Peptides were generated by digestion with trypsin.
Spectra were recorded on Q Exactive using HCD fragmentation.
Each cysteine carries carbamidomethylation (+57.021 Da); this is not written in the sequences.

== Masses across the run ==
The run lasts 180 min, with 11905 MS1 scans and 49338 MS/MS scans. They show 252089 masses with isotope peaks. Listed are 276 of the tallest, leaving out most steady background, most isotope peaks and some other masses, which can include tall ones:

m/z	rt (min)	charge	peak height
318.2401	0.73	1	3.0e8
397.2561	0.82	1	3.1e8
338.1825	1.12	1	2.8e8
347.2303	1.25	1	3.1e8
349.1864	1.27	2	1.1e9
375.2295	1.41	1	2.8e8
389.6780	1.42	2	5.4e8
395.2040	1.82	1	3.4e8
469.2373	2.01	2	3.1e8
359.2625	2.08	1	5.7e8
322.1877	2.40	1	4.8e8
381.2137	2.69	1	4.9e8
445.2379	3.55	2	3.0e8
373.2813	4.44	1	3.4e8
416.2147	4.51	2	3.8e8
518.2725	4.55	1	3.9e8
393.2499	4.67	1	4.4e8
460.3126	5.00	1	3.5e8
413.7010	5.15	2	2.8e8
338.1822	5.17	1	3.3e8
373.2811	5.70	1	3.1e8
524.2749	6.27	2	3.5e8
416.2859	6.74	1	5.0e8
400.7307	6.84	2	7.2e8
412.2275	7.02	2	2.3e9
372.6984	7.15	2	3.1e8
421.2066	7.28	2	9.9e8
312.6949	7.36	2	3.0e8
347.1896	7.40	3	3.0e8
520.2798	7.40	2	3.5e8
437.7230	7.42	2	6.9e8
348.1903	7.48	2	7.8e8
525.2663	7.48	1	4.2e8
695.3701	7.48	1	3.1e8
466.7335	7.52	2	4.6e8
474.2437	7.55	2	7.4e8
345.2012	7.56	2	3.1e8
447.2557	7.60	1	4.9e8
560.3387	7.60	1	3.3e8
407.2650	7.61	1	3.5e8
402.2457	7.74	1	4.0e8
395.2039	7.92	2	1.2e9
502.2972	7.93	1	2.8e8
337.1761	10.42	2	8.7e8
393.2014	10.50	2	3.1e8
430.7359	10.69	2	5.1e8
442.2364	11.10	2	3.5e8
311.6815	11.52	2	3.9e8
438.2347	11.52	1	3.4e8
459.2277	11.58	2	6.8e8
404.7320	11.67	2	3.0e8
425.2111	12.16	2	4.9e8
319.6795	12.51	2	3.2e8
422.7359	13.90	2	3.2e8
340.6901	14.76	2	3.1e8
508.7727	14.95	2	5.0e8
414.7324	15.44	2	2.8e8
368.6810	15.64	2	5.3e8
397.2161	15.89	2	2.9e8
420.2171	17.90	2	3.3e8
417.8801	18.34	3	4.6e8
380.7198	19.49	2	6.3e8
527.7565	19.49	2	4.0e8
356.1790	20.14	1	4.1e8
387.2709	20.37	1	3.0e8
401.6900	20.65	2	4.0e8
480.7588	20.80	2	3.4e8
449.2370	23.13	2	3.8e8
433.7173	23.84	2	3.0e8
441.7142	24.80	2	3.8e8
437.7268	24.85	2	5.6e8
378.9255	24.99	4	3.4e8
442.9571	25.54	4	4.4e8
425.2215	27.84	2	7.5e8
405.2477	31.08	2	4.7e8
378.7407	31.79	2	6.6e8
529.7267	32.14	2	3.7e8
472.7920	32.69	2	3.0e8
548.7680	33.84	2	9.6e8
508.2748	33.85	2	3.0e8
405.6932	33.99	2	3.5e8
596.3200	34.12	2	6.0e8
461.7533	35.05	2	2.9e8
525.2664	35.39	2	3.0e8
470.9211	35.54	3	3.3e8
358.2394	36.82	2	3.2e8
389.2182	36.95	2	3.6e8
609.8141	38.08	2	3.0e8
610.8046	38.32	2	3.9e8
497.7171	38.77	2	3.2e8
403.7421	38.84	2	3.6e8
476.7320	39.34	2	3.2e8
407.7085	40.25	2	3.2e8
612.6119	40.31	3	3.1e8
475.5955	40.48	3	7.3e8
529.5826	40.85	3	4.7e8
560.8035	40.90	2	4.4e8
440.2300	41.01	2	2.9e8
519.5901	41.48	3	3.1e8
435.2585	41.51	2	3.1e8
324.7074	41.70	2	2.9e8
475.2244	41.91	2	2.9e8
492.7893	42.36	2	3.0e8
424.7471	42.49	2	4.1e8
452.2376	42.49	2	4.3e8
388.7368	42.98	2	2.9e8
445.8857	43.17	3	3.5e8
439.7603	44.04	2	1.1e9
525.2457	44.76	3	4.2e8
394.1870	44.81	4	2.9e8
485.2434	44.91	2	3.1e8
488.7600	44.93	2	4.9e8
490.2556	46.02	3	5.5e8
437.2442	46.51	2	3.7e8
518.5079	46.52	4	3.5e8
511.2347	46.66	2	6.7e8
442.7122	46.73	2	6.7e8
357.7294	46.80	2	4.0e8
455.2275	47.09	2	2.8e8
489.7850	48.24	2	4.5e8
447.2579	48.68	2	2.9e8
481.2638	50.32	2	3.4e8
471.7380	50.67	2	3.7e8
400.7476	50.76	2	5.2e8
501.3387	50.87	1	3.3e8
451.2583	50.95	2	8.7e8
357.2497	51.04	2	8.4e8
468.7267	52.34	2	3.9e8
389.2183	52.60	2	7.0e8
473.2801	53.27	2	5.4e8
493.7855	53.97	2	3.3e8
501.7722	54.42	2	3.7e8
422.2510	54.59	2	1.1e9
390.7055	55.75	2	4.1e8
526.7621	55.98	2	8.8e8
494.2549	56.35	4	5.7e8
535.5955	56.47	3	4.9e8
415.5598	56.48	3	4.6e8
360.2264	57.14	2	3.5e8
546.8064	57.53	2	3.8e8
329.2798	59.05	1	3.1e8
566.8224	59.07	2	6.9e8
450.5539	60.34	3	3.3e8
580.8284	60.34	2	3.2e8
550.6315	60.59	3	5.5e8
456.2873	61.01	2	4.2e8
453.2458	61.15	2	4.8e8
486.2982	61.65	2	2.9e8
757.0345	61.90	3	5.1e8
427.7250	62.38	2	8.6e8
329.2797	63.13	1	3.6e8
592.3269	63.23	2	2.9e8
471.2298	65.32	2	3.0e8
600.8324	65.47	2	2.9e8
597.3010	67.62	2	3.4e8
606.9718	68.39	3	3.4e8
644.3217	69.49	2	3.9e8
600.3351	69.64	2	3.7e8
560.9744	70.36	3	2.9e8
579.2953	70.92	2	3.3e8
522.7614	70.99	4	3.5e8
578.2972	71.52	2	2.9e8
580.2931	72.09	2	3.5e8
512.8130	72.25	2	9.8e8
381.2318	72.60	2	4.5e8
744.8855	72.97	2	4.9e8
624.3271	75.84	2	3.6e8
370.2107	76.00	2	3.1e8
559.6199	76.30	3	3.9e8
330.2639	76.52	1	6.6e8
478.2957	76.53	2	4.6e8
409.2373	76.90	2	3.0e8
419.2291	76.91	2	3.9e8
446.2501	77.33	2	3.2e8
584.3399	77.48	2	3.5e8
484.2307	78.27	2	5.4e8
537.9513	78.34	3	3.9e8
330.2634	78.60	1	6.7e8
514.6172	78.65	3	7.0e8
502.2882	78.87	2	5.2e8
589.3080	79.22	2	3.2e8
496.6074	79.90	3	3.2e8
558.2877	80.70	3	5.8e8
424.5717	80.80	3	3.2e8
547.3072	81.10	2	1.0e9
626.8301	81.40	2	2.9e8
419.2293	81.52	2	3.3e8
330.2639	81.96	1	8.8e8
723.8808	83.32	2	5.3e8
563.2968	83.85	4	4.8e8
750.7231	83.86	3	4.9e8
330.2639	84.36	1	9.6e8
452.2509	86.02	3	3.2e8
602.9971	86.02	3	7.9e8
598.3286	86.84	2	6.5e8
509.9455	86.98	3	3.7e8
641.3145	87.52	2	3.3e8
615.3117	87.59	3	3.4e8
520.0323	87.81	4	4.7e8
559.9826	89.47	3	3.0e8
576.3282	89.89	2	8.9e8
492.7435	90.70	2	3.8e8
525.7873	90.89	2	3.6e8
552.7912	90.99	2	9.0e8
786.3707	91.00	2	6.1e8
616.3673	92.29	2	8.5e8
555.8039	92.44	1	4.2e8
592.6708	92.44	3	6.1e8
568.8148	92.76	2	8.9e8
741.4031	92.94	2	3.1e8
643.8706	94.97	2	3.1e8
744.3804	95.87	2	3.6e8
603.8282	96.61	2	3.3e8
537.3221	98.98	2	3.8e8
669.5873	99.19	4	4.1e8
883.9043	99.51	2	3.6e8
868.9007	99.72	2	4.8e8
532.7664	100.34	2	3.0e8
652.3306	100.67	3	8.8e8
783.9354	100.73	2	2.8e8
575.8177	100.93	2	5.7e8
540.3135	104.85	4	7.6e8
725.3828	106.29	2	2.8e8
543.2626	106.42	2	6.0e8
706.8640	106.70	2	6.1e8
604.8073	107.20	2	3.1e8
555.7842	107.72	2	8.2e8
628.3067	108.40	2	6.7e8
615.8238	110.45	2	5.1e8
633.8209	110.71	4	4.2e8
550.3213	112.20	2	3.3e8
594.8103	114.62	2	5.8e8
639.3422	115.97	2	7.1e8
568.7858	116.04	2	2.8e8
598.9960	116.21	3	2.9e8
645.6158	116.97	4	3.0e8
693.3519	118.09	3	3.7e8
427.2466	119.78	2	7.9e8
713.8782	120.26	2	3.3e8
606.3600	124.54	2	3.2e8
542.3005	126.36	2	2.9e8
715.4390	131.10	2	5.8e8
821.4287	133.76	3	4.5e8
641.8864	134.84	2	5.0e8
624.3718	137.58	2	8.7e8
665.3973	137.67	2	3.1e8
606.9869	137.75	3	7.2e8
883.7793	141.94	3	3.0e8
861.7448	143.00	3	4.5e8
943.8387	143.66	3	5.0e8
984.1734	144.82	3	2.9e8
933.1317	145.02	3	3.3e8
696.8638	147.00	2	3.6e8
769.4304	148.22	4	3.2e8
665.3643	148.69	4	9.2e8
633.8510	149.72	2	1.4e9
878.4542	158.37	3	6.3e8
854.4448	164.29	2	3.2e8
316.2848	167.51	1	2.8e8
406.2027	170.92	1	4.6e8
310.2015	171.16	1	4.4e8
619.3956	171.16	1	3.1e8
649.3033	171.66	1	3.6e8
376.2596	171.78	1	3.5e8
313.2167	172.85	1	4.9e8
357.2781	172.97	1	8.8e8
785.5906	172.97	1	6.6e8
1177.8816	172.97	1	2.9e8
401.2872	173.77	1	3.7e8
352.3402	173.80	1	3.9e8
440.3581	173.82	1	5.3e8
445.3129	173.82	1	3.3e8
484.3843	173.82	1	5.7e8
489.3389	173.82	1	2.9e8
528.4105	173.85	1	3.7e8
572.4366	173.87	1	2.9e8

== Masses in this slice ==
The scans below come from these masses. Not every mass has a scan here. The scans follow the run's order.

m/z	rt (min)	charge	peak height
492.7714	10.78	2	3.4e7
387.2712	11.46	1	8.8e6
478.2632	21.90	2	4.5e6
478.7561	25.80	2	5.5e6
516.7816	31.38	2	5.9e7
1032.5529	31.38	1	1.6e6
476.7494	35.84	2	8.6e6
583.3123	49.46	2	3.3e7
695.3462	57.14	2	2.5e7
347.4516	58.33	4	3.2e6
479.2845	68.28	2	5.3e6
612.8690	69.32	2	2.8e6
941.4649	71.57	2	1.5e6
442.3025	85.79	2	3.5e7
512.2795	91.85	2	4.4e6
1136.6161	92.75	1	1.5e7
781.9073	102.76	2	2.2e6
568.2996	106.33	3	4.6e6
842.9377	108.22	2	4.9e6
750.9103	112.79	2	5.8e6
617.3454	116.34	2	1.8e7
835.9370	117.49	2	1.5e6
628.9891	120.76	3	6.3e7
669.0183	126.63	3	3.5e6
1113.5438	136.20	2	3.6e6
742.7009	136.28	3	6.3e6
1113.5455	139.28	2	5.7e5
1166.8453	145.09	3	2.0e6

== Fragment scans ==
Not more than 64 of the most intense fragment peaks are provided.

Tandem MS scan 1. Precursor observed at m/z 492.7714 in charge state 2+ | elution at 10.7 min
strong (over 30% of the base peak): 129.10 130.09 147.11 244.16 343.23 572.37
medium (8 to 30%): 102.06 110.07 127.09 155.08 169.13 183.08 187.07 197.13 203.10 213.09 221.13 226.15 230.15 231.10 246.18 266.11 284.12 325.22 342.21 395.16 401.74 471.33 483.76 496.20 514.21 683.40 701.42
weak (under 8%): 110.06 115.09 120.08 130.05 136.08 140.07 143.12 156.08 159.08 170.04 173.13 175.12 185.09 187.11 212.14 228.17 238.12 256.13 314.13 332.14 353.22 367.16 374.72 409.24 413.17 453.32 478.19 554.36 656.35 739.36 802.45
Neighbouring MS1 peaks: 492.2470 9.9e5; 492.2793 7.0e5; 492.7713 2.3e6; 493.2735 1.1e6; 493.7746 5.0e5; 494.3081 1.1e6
First choice: [Gln->pyro-Glu]-QATETKPVK
Posterior probability: 99%
Fragment matches:
* 102.06 = imm(E)
* 129.10 = y1-H2O
* 130.09 = y1-NH3
* 147.11 = y1
* 155.08 = a2
* 169.13 = int. PV-CO
* 183.08 = b2
* 197.13 = int. PV
* 203.10 = int. TE-CO
* 212.14 = int. TK-H2O
* 213.09 = int. TE-H2O
* 226.15 = int. KP
* 228.17 = y2-H2O
* 230.15 = int. TK
* 231.10 = int. TE
* 246.18 = y2
* 256.13 = a3
* 266.11 = b3-H2O
* 284.12 = b3
* 314.13 = int. TET-H2O
* 325.22 = y3-H2O
* 332.14 = int. TET
* 342.21 = y6-H2O^2
* 343.23 = y3
* 395.16 = b4-H2O
* 401.74 = y7^2
* 413.17 = b4
* 453.32 = y4-H2O
* 471.33 = y4
* 483.76 = parent-H2O^2
* 496.20 = b5-H2O
* 514.21 = b5
* 554.36 = y5-H2O
* 572.37 = y5
* 683.40 = y6-H2O
* 701.42 = y6
* 739.36 = b7

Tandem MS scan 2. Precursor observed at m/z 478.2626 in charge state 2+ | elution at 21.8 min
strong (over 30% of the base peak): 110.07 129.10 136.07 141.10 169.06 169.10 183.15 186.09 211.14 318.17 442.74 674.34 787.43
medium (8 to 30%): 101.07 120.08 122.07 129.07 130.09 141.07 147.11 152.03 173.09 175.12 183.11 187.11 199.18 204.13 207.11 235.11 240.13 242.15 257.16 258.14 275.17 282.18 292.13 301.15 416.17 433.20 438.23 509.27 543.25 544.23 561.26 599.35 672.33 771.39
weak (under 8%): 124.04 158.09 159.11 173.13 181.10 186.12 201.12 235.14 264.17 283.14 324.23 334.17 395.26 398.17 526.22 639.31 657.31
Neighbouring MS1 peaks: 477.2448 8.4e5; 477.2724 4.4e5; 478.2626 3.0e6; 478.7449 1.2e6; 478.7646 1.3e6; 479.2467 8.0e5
First choice: APILQDNGK
Posterior probability: 99%
Fragment matches:
* 101.07 = imm(Q)
* 129.10 = y1-H2O
* 130.09 = y1-NH3
* 141.10 = a2
* 147.11 = y1
* 169.10 = b2
* 183.15 = int. PI-CO
* 186.12 = y2-H2O
* 187.11 = y2-NH3
* 204.13 = y2
* 211.14 = int. PI
* 242.15 = int. LQ
* 264.17 = b3-H2O
* 282.18 = b3
* 301.15 = y3-NH3
* 318.17 = y3
* 324.23 = int. PIL
* 395.26 = b4
* 416.17 = y4-NH3
* 433.20 = y4
* 442.74 = y8^2
* 543.25 = y5-H2O
* 544.23 = y5-NH3
* 561.26 = y5
* 657.31 = y6-NH3
* 674.34 = y6
* 787.43 = y7

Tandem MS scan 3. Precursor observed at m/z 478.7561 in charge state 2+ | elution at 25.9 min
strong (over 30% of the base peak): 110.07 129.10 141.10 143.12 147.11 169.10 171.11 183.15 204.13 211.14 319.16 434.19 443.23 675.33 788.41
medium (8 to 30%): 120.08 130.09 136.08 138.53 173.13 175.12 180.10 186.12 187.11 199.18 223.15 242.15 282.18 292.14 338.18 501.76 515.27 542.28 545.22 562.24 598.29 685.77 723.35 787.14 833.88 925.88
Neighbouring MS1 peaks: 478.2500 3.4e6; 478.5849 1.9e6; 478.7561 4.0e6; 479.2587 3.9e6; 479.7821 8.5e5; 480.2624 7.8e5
Relative to scan 2, this peptide measures about 0.99 Da heavier. Shared peaks include scan 2's b2, b3, y1 and y2. Moved by the same mass: scan 2's y3 to 319.16, y4 to 434.19, y5 to 562.24, y6 to 675.33, y7 to 788.41.
First choice: APILQDN[Deamidated]GK
Posterior probability: 99%
Fragment matches:
* 129.10 = y1-H2O
* 130.09 = y1-NH3
* 141.10 = a2
* 147.11 = y1
* 169.10 = b2
* 183.15 = int. PI-CO
* 186.12 = y2-H2O
* 187.11 = y2-NH3
* 204.13 = y2
* 211.14 = int. PI
* 242.15 = int. LQ
* 282.18 = b3
* 319.16 = y3
* 434.19 = y4
* 443.23 = y8^2
* 545.22 = y5-NH3
* 562.24 = y5
* 675.33 = y6
* 788.41 = y7

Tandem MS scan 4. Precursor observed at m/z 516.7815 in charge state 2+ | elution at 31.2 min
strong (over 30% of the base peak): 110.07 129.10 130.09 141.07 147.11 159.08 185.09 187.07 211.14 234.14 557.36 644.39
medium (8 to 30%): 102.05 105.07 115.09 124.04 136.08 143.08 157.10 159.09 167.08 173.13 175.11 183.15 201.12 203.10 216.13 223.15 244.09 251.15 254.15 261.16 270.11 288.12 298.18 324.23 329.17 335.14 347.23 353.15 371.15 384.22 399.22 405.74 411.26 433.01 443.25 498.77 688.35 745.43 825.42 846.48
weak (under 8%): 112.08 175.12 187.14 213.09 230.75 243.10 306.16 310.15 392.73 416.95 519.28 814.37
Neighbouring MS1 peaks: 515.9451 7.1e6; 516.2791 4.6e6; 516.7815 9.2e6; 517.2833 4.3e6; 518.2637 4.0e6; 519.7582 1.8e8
First choice: GETTSPLISK
Posterior probability: 99%
Fragment matches:
* 102.05 = imm(E)
* 129.10 = y1-H2O
* 130.09 = y1-NH3
* 147.11 = y1
* 157.10 = int. SP-CO
* 159.08 = a2
* 167.08 = int. SP-H2O
* 173.13 = int. IS-CO
* 175.11 = int. TT-CO
* 183.15 = int. PL-CO
* 185.09 = int. SP
* 187.07 = b2
* 201.12 = int. IS
* 203.10 = int. TT
* 211.14 = int. PL
* 216.13 = y2-H2O
* 234.14 = y2
* 270.11 = b3-H2O
* 288.12 = b3
* 298.18 = int. SPL
* 324.23 = int. PLI
* 347.23 = y3
* 371.15 = b4-H2O
* 399.22 = int. TSPL
* 411.26 = int. SPLI
* 557.36 = y5
* 644.39 = y6
* 745.43 = y7
* 846.48 = y8

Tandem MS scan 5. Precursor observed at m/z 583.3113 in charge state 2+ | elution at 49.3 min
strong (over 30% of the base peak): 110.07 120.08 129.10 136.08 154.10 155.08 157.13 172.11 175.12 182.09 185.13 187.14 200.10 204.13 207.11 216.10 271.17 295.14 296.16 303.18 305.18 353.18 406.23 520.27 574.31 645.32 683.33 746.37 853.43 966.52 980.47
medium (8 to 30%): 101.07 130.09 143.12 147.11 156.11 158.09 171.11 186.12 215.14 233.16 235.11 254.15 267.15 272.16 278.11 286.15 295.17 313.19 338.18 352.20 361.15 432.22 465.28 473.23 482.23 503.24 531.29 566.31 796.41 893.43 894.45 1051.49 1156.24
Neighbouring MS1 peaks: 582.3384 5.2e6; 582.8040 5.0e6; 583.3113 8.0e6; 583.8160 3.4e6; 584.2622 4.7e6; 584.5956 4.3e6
First choice: IASFTNVEQR selected as M+1
Posterior probability: 90%
Fragment matches:
* 101.07 = imm(Q)
* 120.08 = imm(F)
* 157.13 = a2
* 158.09 = y1-NH3
* 175.12 = y1
* 185.13 = b2
* 254.15 = b3-H2O
* 272.16 = b3
* 286.15 = y2-NH3
* 303.18 = y2
* 432.22 = y3
* 482.23 = y8-NH3^2
* 520.27 = b5
* 531.29 = y4
* 645.32 = y5
* 746.37 = y6
* 893.43 = y7
* 980.47 = y8
* 1051.49 = y9

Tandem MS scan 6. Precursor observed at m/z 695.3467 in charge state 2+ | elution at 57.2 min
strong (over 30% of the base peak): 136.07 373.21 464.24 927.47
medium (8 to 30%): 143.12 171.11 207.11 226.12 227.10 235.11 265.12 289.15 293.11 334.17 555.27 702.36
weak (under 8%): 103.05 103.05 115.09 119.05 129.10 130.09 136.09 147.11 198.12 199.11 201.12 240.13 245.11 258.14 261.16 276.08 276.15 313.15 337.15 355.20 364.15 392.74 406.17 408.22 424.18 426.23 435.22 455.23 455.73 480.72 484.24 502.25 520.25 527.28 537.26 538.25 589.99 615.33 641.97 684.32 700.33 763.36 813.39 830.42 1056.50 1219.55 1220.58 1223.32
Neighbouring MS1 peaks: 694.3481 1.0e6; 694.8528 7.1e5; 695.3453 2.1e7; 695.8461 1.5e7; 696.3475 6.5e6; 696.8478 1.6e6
First choice: VAYEPQSLEPEK
Posterior probability: 99%
Fragment matches:
* 129.10 = y1-H2O
* 130.09 = y1-NH3
* 136.07 = imm(Y)
* 143.12 = a2
* 147.11 = y1
* 171.11 = b2
* 198.12 = int. PQ-CO
* 199.11 = int. EP-CO
* 201.12 = int. SL
* 207.11 = int. AY-CO
* 226.12 = int. PQ
* 227.10 = int. EP
* 235.11 = int. AY
* 258.14 = y2-H2O
* 265.12 = int. YE-CO
* 276.15 = y2
* 293.11 = int. YE
* 313.15 = int. PQS
* 334.17 = b3
* 355.20 = y3-H2O
* 364.15 = int. AYE
* 373.21 = y3
* 426.23 = int. PQSL
* 455.23 = y8-H2O^2
* 455.73 = y8-NH3^2
* 464.24 = y8^2
* 484.24 = y4-H2O
* 502.25 = y4
* 520.25 = y9-NH3^2
* 555.27 = int. PQSLE
* 615.33 = y5
* 702.36 = y6
* 813.39 = y7-NH3
* 830.42 = y7
* 927.47 = y8

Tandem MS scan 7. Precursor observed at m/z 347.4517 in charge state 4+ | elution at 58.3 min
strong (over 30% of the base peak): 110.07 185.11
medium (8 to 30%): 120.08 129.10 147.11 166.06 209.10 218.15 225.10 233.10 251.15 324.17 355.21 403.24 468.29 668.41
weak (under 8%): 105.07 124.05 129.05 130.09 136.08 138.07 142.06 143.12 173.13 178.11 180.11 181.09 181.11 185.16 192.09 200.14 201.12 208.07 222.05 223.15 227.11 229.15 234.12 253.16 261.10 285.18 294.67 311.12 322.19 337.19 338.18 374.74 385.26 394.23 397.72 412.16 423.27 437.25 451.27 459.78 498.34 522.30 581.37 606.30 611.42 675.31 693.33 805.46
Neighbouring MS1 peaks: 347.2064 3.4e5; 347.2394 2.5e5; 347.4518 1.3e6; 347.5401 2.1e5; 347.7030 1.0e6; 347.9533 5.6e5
First choice: unidentified

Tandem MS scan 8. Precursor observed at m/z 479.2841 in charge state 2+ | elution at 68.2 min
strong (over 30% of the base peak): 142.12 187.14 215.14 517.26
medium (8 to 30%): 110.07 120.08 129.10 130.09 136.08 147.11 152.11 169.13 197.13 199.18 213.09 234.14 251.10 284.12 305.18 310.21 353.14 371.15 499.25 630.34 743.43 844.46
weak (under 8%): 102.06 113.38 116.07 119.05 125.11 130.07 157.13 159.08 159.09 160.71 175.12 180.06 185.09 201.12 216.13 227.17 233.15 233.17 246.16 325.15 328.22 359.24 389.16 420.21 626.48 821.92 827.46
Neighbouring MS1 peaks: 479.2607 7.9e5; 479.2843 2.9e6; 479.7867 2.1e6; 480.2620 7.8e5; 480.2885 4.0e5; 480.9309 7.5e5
First choice: LTLIPDASK
Posterior probability: 99%
Fragment matches:
* 129.10 = y1-H2O
* 130.09 = y1-NH3
* 147.11 = y1
* 159.08 = int. AS
* 185.09 = int. PD-CO
* 187.14 = a2
* 197.13 = b2-H2O
* 199.18 = int. LI-CO
* 213.09 = int. PD
* 215.14 = b2
* 216.13 = y2-H2O
* 227.17 = int. LI
* 234.14 = y2
* 284.12 = int. PDA
* 305.18 = y3
* 310.21 = b3-H2O
* 328.22 = b3
* 371.15 = int. PDAS
* 420.21 = y4
* 499.25 = y5-H2O
* 517.26 = y5
* 630.34 = y6
* 743.43 = y7

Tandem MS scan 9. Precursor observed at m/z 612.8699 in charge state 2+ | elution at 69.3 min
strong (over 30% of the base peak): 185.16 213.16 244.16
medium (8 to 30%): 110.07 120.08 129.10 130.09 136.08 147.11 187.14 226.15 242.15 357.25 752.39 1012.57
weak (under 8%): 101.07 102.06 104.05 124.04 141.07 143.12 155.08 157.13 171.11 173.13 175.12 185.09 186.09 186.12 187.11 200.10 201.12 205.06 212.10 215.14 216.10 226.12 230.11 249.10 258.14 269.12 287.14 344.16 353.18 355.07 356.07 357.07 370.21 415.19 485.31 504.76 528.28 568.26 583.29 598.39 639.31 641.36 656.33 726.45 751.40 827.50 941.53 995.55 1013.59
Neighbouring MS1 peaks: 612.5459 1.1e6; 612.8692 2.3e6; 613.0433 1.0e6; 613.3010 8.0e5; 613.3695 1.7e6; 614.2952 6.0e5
First choice: LVANTQLQIPK
Posterior probability: 99%
Fragment matches:
* 101.07 = imm(Q)
* 129.10 = y1-H2O
* 130.09 = y1-NH3
* 143.12 = int. VA-CO
* 147.11 = y1
* 171.11 = int. VA
* 185.16 = a2
* 186.09 = int. AN
* 212.10 = int. TQ-H2O
* 213.16 = b2
* 216.10 = int. NT
* 226.15 = y2-H2O
* 230.11 = int. TQ
* 242.15 = int. QL
* 244.16 = y2
* 269.12 = int. ANT-H2O
* 287.14 = int. ANT
* 344.16 = int. NTQ
* 357.25 = y3
* 370.21 = int. QLQ
* 415.19 = int. ANTQ
* 485.31 = y4
* 598.39 = y5
* 726.45 = y6
* 827.50 = y7
* 941.53 = y8
* 995.55 = y9-NH3
* 1012.57 = y9

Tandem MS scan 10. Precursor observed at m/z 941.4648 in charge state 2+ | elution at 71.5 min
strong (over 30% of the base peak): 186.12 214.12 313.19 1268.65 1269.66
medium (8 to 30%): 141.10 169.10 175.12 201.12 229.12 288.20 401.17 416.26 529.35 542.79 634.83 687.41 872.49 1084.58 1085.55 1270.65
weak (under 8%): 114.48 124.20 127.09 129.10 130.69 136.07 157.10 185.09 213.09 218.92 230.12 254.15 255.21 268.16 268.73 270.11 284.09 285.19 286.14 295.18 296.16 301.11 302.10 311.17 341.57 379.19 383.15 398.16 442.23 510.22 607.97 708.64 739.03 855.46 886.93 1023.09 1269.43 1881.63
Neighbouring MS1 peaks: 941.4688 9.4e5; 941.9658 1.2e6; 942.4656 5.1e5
First choice: NVVEGDPSPDGQGTLQIR
Posterior probability: 99%
Fragment matches:
* 157.10 = int. PS-CO
* 175.12 = y1
* 185.09 = int. PS
* 186.12 = a2
* 201.12 = int. VE-CO
* 213.09 = int. DP
* 214.12 = b2
* 229.12 = int. VE
* 270.11 = int. GDP
* 284.09 = int. EGD-H2O
* 285.19 = a3
* 286.14 = int. VEG
* 288.20 = y2
* 295.18 = b3-H2O
* 296.16 = b3-NH3
* 301.11 = int. DGQ
* 302.10 = int. EGD
* 313.19 = b3
* 401.17 = int. VEGD
* 416.26 = y3
* 442.23 = b4
* 529.35 = y4
* 542.79 = y10^2
* 634.83 = y12^2
* 687.41 = y6
* 855.46 = y8-NH3
* 872.49 = y8
* 1084.58 = y10
* 1268.65 = y12
* 1269.66 = y12 M+1

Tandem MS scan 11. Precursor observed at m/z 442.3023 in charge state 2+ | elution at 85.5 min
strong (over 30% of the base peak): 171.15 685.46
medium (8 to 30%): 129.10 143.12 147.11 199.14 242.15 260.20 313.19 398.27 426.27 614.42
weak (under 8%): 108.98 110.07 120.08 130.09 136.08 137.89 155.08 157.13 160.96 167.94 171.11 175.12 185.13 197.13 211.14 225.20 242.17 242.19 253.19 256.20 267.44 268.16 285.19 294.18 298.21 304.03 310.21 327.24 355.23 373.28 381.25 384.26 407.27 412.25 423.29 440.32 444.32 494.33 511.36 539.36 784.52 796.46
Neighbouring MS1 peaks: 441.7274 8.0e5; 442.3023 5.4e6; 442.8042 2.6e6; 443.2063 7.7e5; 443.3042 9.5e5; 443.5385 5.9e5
First choice: VVAGLALLK
Posterior probability: 98%
Fragment matches:
* 129.10 = y1-H2O
* 130.09 = y1-NH3
* 143.12 = int. VA-CO
* 147.11 = y1
* 157.13 = int. LA-CO
* 171.11 = int. VA
* 171.15 = a2
* 185.13 = int. LA
* 199.14 = b2
* 242.15 = int. AGL
* 242.19 = a3
* 260.20 = y2
* 298.21 = int. LAL
* 313.19 = int. AGLA
* 355.23 = int. GLAL
* 373.28 = y3
* 444.32 = y4
* 614.42 = y6
* 685.46 = y7
* 784.52 = y8

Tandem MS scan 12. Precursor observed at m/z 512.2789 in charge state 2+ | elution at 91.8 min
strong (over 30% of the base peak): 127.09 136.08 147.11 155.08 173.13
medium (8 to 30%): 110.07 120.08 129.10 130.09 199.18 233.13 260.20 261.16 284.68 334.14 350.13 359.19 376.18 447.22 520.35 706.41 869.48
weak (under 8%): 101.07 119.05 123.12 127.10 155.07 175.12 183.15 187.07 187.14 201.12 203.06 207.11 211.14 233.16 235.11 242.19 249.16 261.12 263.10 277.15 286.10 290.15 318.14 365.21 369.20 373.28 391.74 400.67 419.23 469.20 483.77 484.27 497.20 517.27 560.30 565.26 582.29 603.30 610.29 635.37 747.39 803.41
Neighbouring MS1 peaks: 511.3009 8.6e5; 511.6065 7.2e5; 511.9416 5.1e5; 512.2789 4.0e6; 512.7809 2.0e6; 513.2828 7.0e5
First choice: GPYADFLIK
Posterior probability: 99%
Fragment matches:
* 120.08 = imm(F)
* 127.09 = a2
* 129.10 = y1-H2O
* 130.09 = y1-NH3
* 136.08 = imm(Y)
* 147.11 = y1
* 155.08 = b2
* 187.07 = int. AD
* 207.11 = int. YA-CO
* 233.13 = int. PY-CO
* 233.16 = int. FL-CO
* 235.11 = int. YA
* 242.19 = y2-H2O
* 260.20 = y2
* 261.12 = int. PY
* 261.16 = int. FL
* 263.10 = int. DF
* 290.15 = a3
* 318.14 = b3
* 334.14 = int. ADF
* 350.13 = int. YAD
* 373.28 = y3
* 376.18 = int. DFL
* 447.22 = int. ADFL
* 483.77 = y8^2
* 497.20 = int. YADF
* 520.35 = y4
* 635.37 = y5
* 706.41 = y6
* 869.48 = y7

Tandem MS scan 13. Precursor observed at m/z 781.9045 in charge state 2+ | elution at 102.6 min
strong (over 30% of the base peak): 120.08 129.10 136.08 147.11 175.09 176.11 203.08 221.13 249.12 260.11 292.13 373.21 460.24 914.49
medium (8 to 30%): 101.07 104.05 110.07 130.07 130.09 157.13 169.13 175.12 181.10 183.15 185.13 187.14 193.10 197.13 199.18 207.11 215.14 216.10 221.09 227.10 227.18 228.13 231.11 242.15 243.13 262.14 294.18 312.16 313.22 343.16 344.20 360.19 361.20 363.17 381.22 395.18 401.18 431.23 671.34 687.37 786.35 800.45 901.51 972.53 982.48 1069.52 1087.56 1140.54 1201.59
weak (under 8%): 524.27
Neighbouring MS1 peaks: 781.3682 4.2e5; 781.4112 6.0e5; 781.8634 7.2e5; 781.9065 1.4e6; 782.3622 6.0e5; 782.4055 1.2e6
First choice: FTINDATINLSPEK
Posterior probability: 99%
Fragment matches:
* 120.08 = imm(F)
* 129.10 = y1-H2O
* 130.09 = y1-NH3
* 147.11 = y1
* 221.13 = a2
* 231.11 = b2-H2O
* 249.12 = b2
* 343.16 = int. IND
* 344.20 = b3-H2O
* 373.21 = y3
* 460.24 = y4
* 687.37 = y6
* 800.45 = y7
* 972.53 = y9
* 1087.56 = y10
Further peaks fit a co-eluting peptide: MAGYASPVDFYVDK (2+), giving b2 203.08, b3 260.11, y2 262.14, y3 361.20, y4 524.27, y5 671.34, y8 982.48, y9 1069.52

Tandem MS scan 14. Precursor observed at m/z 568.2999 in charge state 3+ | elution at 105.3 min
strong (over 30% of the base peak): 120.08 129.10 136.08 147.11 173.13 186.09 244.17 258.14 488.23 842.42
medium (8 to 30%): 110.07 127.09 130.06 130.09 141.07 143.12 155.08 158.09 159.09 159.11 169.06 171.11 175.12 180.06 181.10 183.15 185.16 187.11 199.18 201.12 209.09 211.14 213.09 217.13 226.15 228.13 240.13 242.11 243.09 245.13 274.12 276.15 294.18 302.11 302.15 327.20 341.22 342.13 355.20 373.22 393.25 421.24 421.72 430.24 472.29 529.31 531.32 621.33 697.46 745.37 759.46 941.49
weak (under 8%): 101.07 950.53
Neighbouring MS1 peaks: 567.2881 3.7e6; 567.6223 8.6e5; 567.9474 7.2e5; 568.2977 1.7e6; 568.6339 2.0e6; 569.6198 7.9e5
First choice: ANFGPFKVPGSLPDEK
Posterior probability: 90%
Fragment matches:
* 120.08 = imm(F)
* 129.10 = y1-H2O
* 130.09 = y1-NH3
* 147.11 = y1
* 158.09 = a2
* 169.06 = b2-NH3
* 186.09 = b2
* 242.11 = int. PGS
* 258.14 = y2-H2O
* 276.15 = y2
* 302.15 = int. FGP
* 342.13 = int. PDE
* 355.20 = int. PGSL
* 373.22 = int. PFK
* 421.72 = y8^2
* 430.24 = int. GPFK
* 472.29 = int. PFKV
* 488.23 = y4
* 745.37 = y7
* 842.42 = y8
* 941.49 = y9

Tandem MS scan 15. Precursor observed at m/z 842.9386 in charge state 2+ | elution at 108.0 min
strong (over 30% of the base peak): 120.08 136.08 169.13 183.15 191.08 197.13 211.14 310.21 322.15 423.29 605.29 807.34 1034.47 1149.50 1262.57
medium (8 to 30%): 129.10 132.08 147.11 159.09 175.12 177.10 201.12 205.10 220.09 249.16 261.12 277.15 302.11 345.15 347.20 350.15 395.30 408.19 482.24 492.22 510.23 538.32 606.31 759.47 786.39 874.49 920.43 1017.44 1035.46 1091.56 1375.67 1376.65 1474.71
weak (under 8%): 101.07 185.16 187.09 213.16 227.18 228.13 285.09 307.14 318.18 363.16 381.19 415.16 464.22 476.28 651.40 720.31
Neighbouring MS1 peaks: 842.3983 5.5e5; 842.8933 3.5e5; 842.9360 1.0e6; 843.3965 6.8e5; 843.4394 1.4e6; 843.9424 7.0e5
First choice: LPVLLDNISDEETAR
Posterior probability: 99%
Fragment matches:
* 169.13 = int. PV-CO
* 175.12 = y1
* 183.15 = a2
* 185.16 = int. VL-CO
* 197.13 = int. PV
* 201.12 = int. IS
* 211.14 = b2
* 213.16 = int. VL
* 227.18 = int. LL
* 228.13 = int. NI
* 310.21 = b3
* 347.20 = y3
* 395.30 = a4
* 423.29 = b4
* 538.32 = int. PVLLD
* 605.29 = y5
* 651.40 = b6
* 720.31 = y6
* 786.39 = y14^2
* 807.34 = y7
* 920.43 = y8
* 1017.44 = y9-NH3
* 1034.47 = y9
* 1149.50 = y10
* 1262.57 = y11
* 1375.67 = y12

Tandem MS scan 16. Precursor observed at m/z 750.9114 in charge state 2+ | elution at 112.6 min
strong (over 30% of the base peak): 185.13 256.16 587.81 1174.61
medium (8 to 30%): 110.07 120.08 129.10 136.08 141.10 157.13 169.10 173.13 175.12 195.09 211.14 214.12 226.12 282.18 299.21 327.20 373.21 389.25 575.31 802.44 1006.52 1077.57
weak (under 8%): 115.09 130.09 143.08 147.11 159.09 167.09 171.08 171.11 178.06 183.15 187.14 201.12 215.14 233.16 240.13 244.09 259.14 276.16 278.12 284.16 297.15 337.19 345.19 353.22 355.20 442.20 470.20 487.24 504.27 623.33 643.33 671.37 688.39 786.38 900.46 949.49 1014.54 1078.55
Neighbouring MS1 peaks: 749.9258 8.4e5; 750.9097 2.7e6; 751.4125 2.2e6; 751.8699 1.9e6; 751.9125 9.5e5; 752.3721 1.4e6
First choice: LAAAPAGFNLADITR
Posterior probability: 99%
Fragment matches:
* 115.09 = int. AA-CO
* 120.08 = imm(F)
* 141.10 = int. AP-CO
* 143.08 = int. AA
* 157.13 = a2
* 169.10 = int. AP
* 175.12 = y1
* 185.13 = b2
* 187.14 = int. IT-CO
* 214.12 = int. AAA
* 215.14 = int. IT
* 226.12 = int. PAG
* 240.13 = int. AAP
* 256.16 = b3
* 259.14 = y2-NH3
* 276.16 = y2
* 297.15 = int. APAG
* 299.21 = a4
* 327.20 = b4
* 389.25 = y3
* 487.24 = y4-NH3
* 504.27 = y4
* 575.31 = y5
* 587.81 = y11^2
* 623.33 = y12^2
* 671.37 = y6-NH3
* 688.39 = y6
* 802.44 = y7
* 949.49 = y8
* 1006.52 = y9
* 1077.57 = y10
* 1174.61 = y11

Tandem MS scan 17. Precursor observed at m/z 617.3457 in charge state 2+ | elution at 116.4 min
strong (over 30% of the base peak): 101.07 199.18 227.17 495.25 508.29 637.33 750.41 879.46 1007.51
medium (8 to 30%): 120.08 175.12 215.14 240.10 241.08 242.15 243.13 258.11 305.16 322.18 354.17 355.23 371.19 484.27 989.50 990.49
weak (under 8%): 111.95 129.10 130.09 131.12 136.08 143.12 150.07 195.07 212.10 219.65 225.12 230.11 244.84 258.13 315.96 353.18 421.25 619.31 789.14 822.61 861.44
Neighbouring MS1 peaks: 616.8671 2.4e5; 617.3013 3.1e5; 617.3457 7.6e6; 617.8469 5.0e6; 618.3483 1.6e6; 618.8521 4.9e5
First choice: IIQELESVFR
Posterior probability: 99%
Fragment matches:
* 101.07 = imm(Q)
* 120.08 = imm(F)
* 175.12 = y1
* 199.18 = a2
* 215.14 = int. EL-CO
* 225.12 = int. EL-H2O
* 227.17 = b2
* 230.11 = int. QE-CO
* 240.10 = int. QE-H2O
* 242.15 = int. IQ
* 243.13 = int. EL
* 258.11 = int. QE
* 305.16 = y2-NH3
* 322.18 = y2
* 353.18 = int. IQE-H2O
* 355.23 = b3
* 371.19 = int. IQE
* 421.25 = y3
* 484.27 = b4
* 495.25 = y8-H2O^2
* 508.29 = y4
* 619.31 = y5-H2O
* 637.33 = y5
* 750.41 = y6
* 861.44 = y7-H2O
* 879.46 = y7
* 989.50 = y8-H2O
* 990.49 = y8-NH3
* 1007.51 = y8

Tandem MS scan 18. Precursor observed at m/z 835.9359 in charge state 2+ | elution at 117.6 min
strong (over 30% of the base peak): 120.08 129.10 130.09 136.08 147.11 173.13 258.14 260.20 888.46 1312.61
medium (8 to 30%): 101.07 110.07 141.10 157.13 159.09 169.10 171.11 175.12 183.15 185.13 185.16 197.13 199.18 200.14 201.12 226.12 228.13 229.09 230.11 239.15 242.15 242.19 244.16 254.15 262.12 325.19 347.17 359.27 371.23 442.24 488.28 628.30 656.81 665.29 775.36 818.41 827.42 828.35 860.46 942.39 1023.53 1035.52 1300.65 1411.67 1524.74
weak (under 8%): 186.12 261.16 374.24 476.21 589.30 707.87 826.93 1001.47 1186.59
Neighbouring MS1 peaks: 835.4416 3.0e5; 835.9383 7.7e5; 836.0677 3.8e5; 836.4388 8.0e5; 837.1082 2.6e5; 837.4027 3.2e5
First choice: VRADADFIFFNN[Deamidated]LK
Posterior probability: 40%
Close rivals: VRADADFIFFNNLK selected as M+1, 35%; VRADADFIFFN[Deamidated]NLK, 15%
Fragment matches for the first candidate:
* 120.08 = imm(F)
* 129.10 = y1-H2O
* 130.09 = y1-NH3
* 147.11 = y1
* 239.15 = b2-NH3
* 242.19 = y2-H2O
* 260.20 = y2
* 442.24 = b4
* 628.30 = b6
* 775.36 = b7
* 826.93 = parent-H2O^2
* 827.42 = parent-NH3^2
* 860.46 = a8
* 888.46 = b8
* 1035.52 = b9
* 1411.67 = b12
* 1524.74 = b13

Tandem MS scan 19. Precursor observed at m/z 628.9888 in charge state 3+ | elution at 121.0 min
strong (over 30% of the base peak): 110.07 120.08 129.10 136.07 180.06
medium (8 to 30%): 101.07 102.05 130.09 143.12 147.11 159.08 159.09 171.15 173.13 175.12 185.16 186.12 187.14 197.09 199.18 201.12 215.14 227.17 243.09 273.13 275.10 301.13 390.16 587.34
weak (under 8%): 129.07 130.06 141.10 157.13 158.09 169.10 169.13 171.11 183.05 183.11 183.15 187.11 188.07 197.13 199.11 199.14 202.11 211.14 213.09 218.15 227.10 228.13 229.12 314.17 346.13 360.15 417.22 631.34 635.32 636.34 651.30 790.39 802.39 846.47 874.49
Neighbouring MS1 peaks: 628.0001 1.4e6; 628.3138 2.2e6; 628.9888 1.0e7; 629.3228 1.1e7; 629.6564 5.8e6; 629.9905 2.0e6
First choice: no peptide assigned

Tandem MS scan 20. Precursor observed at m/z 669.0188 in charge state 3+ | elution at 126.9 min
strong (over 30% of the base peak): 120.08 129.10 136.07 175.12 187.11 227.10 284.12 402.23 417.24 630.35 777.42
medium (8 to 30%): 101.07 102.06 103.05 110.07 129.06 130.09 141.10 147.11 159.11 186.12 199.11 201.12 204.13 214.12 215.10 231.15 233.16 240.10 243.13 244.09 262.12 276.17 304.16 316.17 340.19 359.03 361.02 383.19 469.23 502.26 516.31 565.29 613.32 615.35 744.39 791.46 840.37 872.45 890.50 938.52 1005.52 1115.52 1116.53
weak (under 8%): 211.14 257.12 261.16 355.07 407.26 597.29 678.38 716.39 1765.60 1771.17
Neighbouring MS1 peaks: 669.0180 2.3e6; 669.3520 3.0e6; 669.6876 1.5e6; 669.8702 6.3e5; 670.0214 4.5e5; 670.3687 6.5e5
First choice: no reliable match

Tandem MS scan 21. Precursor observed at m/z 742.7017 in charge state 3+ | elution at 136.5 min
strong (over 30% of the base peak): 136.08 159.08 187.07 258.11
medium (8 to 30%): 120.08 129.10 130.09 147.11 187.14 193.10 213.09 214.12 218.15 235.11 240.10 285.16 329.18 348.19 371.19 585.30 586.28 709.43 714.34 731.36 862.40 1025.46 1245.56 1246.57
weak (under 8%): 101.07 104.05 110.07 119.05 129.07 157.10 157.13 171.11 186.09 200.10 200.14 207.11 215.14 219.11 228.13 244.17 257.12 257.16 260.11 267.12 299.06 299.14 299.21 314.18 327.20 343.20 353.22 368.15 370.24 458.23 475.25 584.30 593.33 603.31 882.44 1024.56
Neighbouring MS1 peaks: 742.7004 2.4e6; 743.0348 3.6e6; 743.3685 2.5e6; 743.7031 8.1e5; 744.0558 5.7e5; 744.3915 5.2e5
First choice: DAAIGGVLGAGVGYYMQQQEAK
Posterior probability: 99%
Fragment matches:
* 101.07 = imm(Q)
* 104.05 = imm(M)
* 129.07 = int. GA
* 129.10 = y1-H2O
* 130.09 = y1-NH3
* 136.08 = imm(Y)
* 147.11 = y1
* 157.10 = int. GV
* 159.08 = a2
* 171.11 = int. IG
* 186.09 = int. GAG
* 187.07 = b2
* 200.14 = y2-H2O
* 214.12 = int. GGV
* 218.15 = y2
* 228.13 = int. IGG
* 240.10 = b3-H2O
* 257.12 = int. QQ
* 258.11 = b3
* 260.11 = int. MQ
* 285.16 = int. GAGV
* 327.20 = int. IGGV
* 329.18 = y3-H2O
* 343.20 = a4
* 371.19 = b4
* 458.23 = y4-NH3
* 475.25 = y4
* 584.30 = b7
* 585.30 = y5-H2O
* 586.28 = y5-NH3
* 603.31 = y5
* 714.34 = y6-NH3
* 731.36 = y6
* 862.40 = y7
* 1025.46 = y8
* 1245.56 = y10
* 1246.57 = y10 M+1

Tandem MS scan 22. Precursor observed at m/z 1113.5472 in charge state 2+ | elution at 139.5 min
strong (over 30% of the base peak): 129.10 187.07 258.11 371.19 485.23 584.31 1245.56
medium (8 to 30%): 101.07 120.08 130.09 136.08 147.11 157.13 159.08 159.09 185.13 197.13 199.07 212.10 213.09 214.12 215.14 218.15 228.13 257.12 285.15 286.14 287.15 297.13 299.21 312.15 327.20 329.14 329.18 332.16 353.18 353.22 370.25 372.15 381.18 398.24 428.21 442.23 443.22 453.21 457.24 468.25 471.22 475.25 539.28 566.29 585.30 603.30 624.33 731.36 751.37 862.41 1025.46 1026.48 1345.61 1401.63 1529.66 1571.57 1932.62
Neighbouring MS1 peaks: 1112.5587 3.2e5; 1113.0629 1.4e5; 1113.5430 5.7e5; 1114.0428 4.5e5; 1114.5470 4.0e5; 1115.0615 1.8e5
The same neutral mass as scan 21, in a different charge state, but 3 min later. Shared peaks include that scan's y1, y2, y4, y5, y6, y7, y8 and y10.
First choice: DAAIGGVLGAGVGYYMQQQEAK
Posterior probability: 99%
Fragment matches:
* 101.07 = imm(Q)
* 129.10 = y1-H2O
* 130.09 = y1-NH3
* 136.08 = imm(Y)
* 147.11 = y1
* 157.13 = int. AI-CO
* 159.08 = a2
* 185.13 = int. AI
* 187.07 = b2
* 214.12 = int. GGV
* 218.15 = y2
* 228.13 = int. IGG
* 257.12 = int. QQ
* 258.11 = b3
* 285.15 = int. GAGV
* 327.20 = int. IGGV
* 329.14 = int. QEA
* 329.18 = y3-H2O
* 353.18 = b4-H2O
* 371.19 = b4
* 428.21 = b5
* 457.24 = y4-H2O
* 475.25 = y4
* 485.23 = b6
* 566.29 = b7-H2O
* 584.31 = b7
* 585.30 = y5-H2O
* 603.30 = y5
* 731.36 = y6
* 862.41 = y7
* 1025.46 = y8
* 1245.56 = y10
* 1401.63 = y12

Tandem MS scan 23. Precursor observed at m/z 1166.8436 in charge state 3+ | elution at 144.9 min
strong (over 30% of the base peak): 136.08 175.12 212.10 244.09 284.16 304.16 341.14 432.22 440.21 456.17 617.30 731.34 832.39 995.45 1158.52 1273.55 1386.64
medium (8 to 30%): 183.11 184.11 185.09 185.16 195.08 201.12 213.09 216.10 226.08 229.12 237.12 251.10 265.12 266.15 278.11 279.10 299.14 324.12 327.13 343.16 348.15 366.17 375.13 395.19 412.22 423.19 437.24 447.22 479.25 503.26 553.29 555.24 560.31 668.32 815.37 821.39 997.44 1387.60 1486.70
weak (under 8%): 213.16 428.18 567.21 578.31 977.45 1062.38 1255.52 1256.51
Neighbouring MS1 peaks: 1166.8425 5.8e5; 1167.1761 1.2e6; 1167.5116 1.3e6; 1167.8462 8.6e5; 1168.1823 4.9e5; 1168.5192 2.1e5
First choice: VTTYINEMAENYEDPNEVIDYYTNNAQER
Posterior probability: 99%
Fragment matches:
* 136.08 = imm(Y)
* 175.12 = y1
* 183.11 = b2-H2O
* 184.11 = int. PN-CO
* 185.09 = int. DP-CO
* 185.16 = int. VI-CO
* 201.12 = b2
* 212.10 = int. PN
* 213.09 = int. DP
* 213.16 = int. VI
* 216.10 = int. TN
* 226.08 = int. NE-H2O
* 229.12 = int. EV
* 237.12 = int. TY-CO
* 244.09 = int. NE
* 251.10 = int. DY-CO
* 265.12 = int. TY
* 278.11 = int. NY
* 279.10 = int. DY
* 284.16 = b3-H2O
* 304.16 = y2
* 327.13 = int. DPN
* 341.14 = int. PNE
* 343.16 = int. NEV
* 348.15 = int. TTY-H2O
* 366.17 = int. TTY
* 375.13 = int. NEM
* 432.22 = y3
* 440.21 = int. PNEV
* 447.22 = b4-H2O
* 456.17 = int. EDPN
* 479.25 = int. TTYI
* 503.26 = y4
* 553.29 = int. PNEVI
* 560.31 = b5-H2O
* 578.31 = b5
* 617.30 = y5
* 668.32 = int. PNEVID
* 731.34 = y6
* 815.37 = y7-NH3
* 832.39 = y7
* 995.45 = y8
* 1158.52 = y9
* 1255.52 = y10-H2O
* 1256.51 = y10-NH3
* 1273.55 = y10
* 1386.64 = y11

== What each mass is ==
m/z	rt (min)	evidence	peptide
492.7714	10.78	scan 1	[Gln->pyro-Glu]-QATETKPVK
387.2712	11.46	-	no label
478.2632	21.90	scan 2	APILQDNGK
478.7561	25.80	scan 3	APILQDN[Deamidated]GK
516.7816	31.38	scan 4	GETTSPLISK
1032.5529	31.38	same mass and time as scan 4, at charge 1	GETTSPLISK
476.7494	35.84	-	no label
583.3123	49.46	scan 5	IASFTNVEQR selected as M+1
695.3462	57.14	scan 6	VAYEPQSLEPEK
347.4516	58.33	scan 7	no label
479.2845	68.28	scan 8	LTLIPDASK
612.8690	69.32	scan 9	LVANTQLQIPK
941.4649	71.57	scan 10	NVVEGDPSPDGQGTLQIR
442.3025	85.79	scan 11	VVAGLALLK
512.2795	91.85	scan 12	GPYADFLIK
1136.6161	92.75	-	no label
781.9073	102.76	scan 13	FTINDATINLSPEK
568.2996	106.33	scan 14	ANFGPFKVPGSLPDEK
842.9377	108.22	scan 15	LPVLLDNISDEETAR
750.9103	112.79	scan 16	LAAAPAGFNLADITR
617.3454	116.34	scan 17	IIQELESVFR
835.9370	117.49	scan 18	VRADADFIFFNN[Deamidated]LK (uncertain)
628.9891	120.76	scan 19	no label
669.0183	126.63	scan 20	no label
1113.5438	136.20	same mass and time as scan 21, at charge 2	DAAIGGVLGAGVGYYMQQQEAK
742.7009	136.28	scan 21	DAAIGGVLGAGVGYYMQQQEAK
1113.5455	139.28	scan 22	DAAIGGVLGAGVGYYMQQQEAK
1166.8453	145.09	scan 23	VTTYINEMAENYEDPNEVIDYYTNNAQER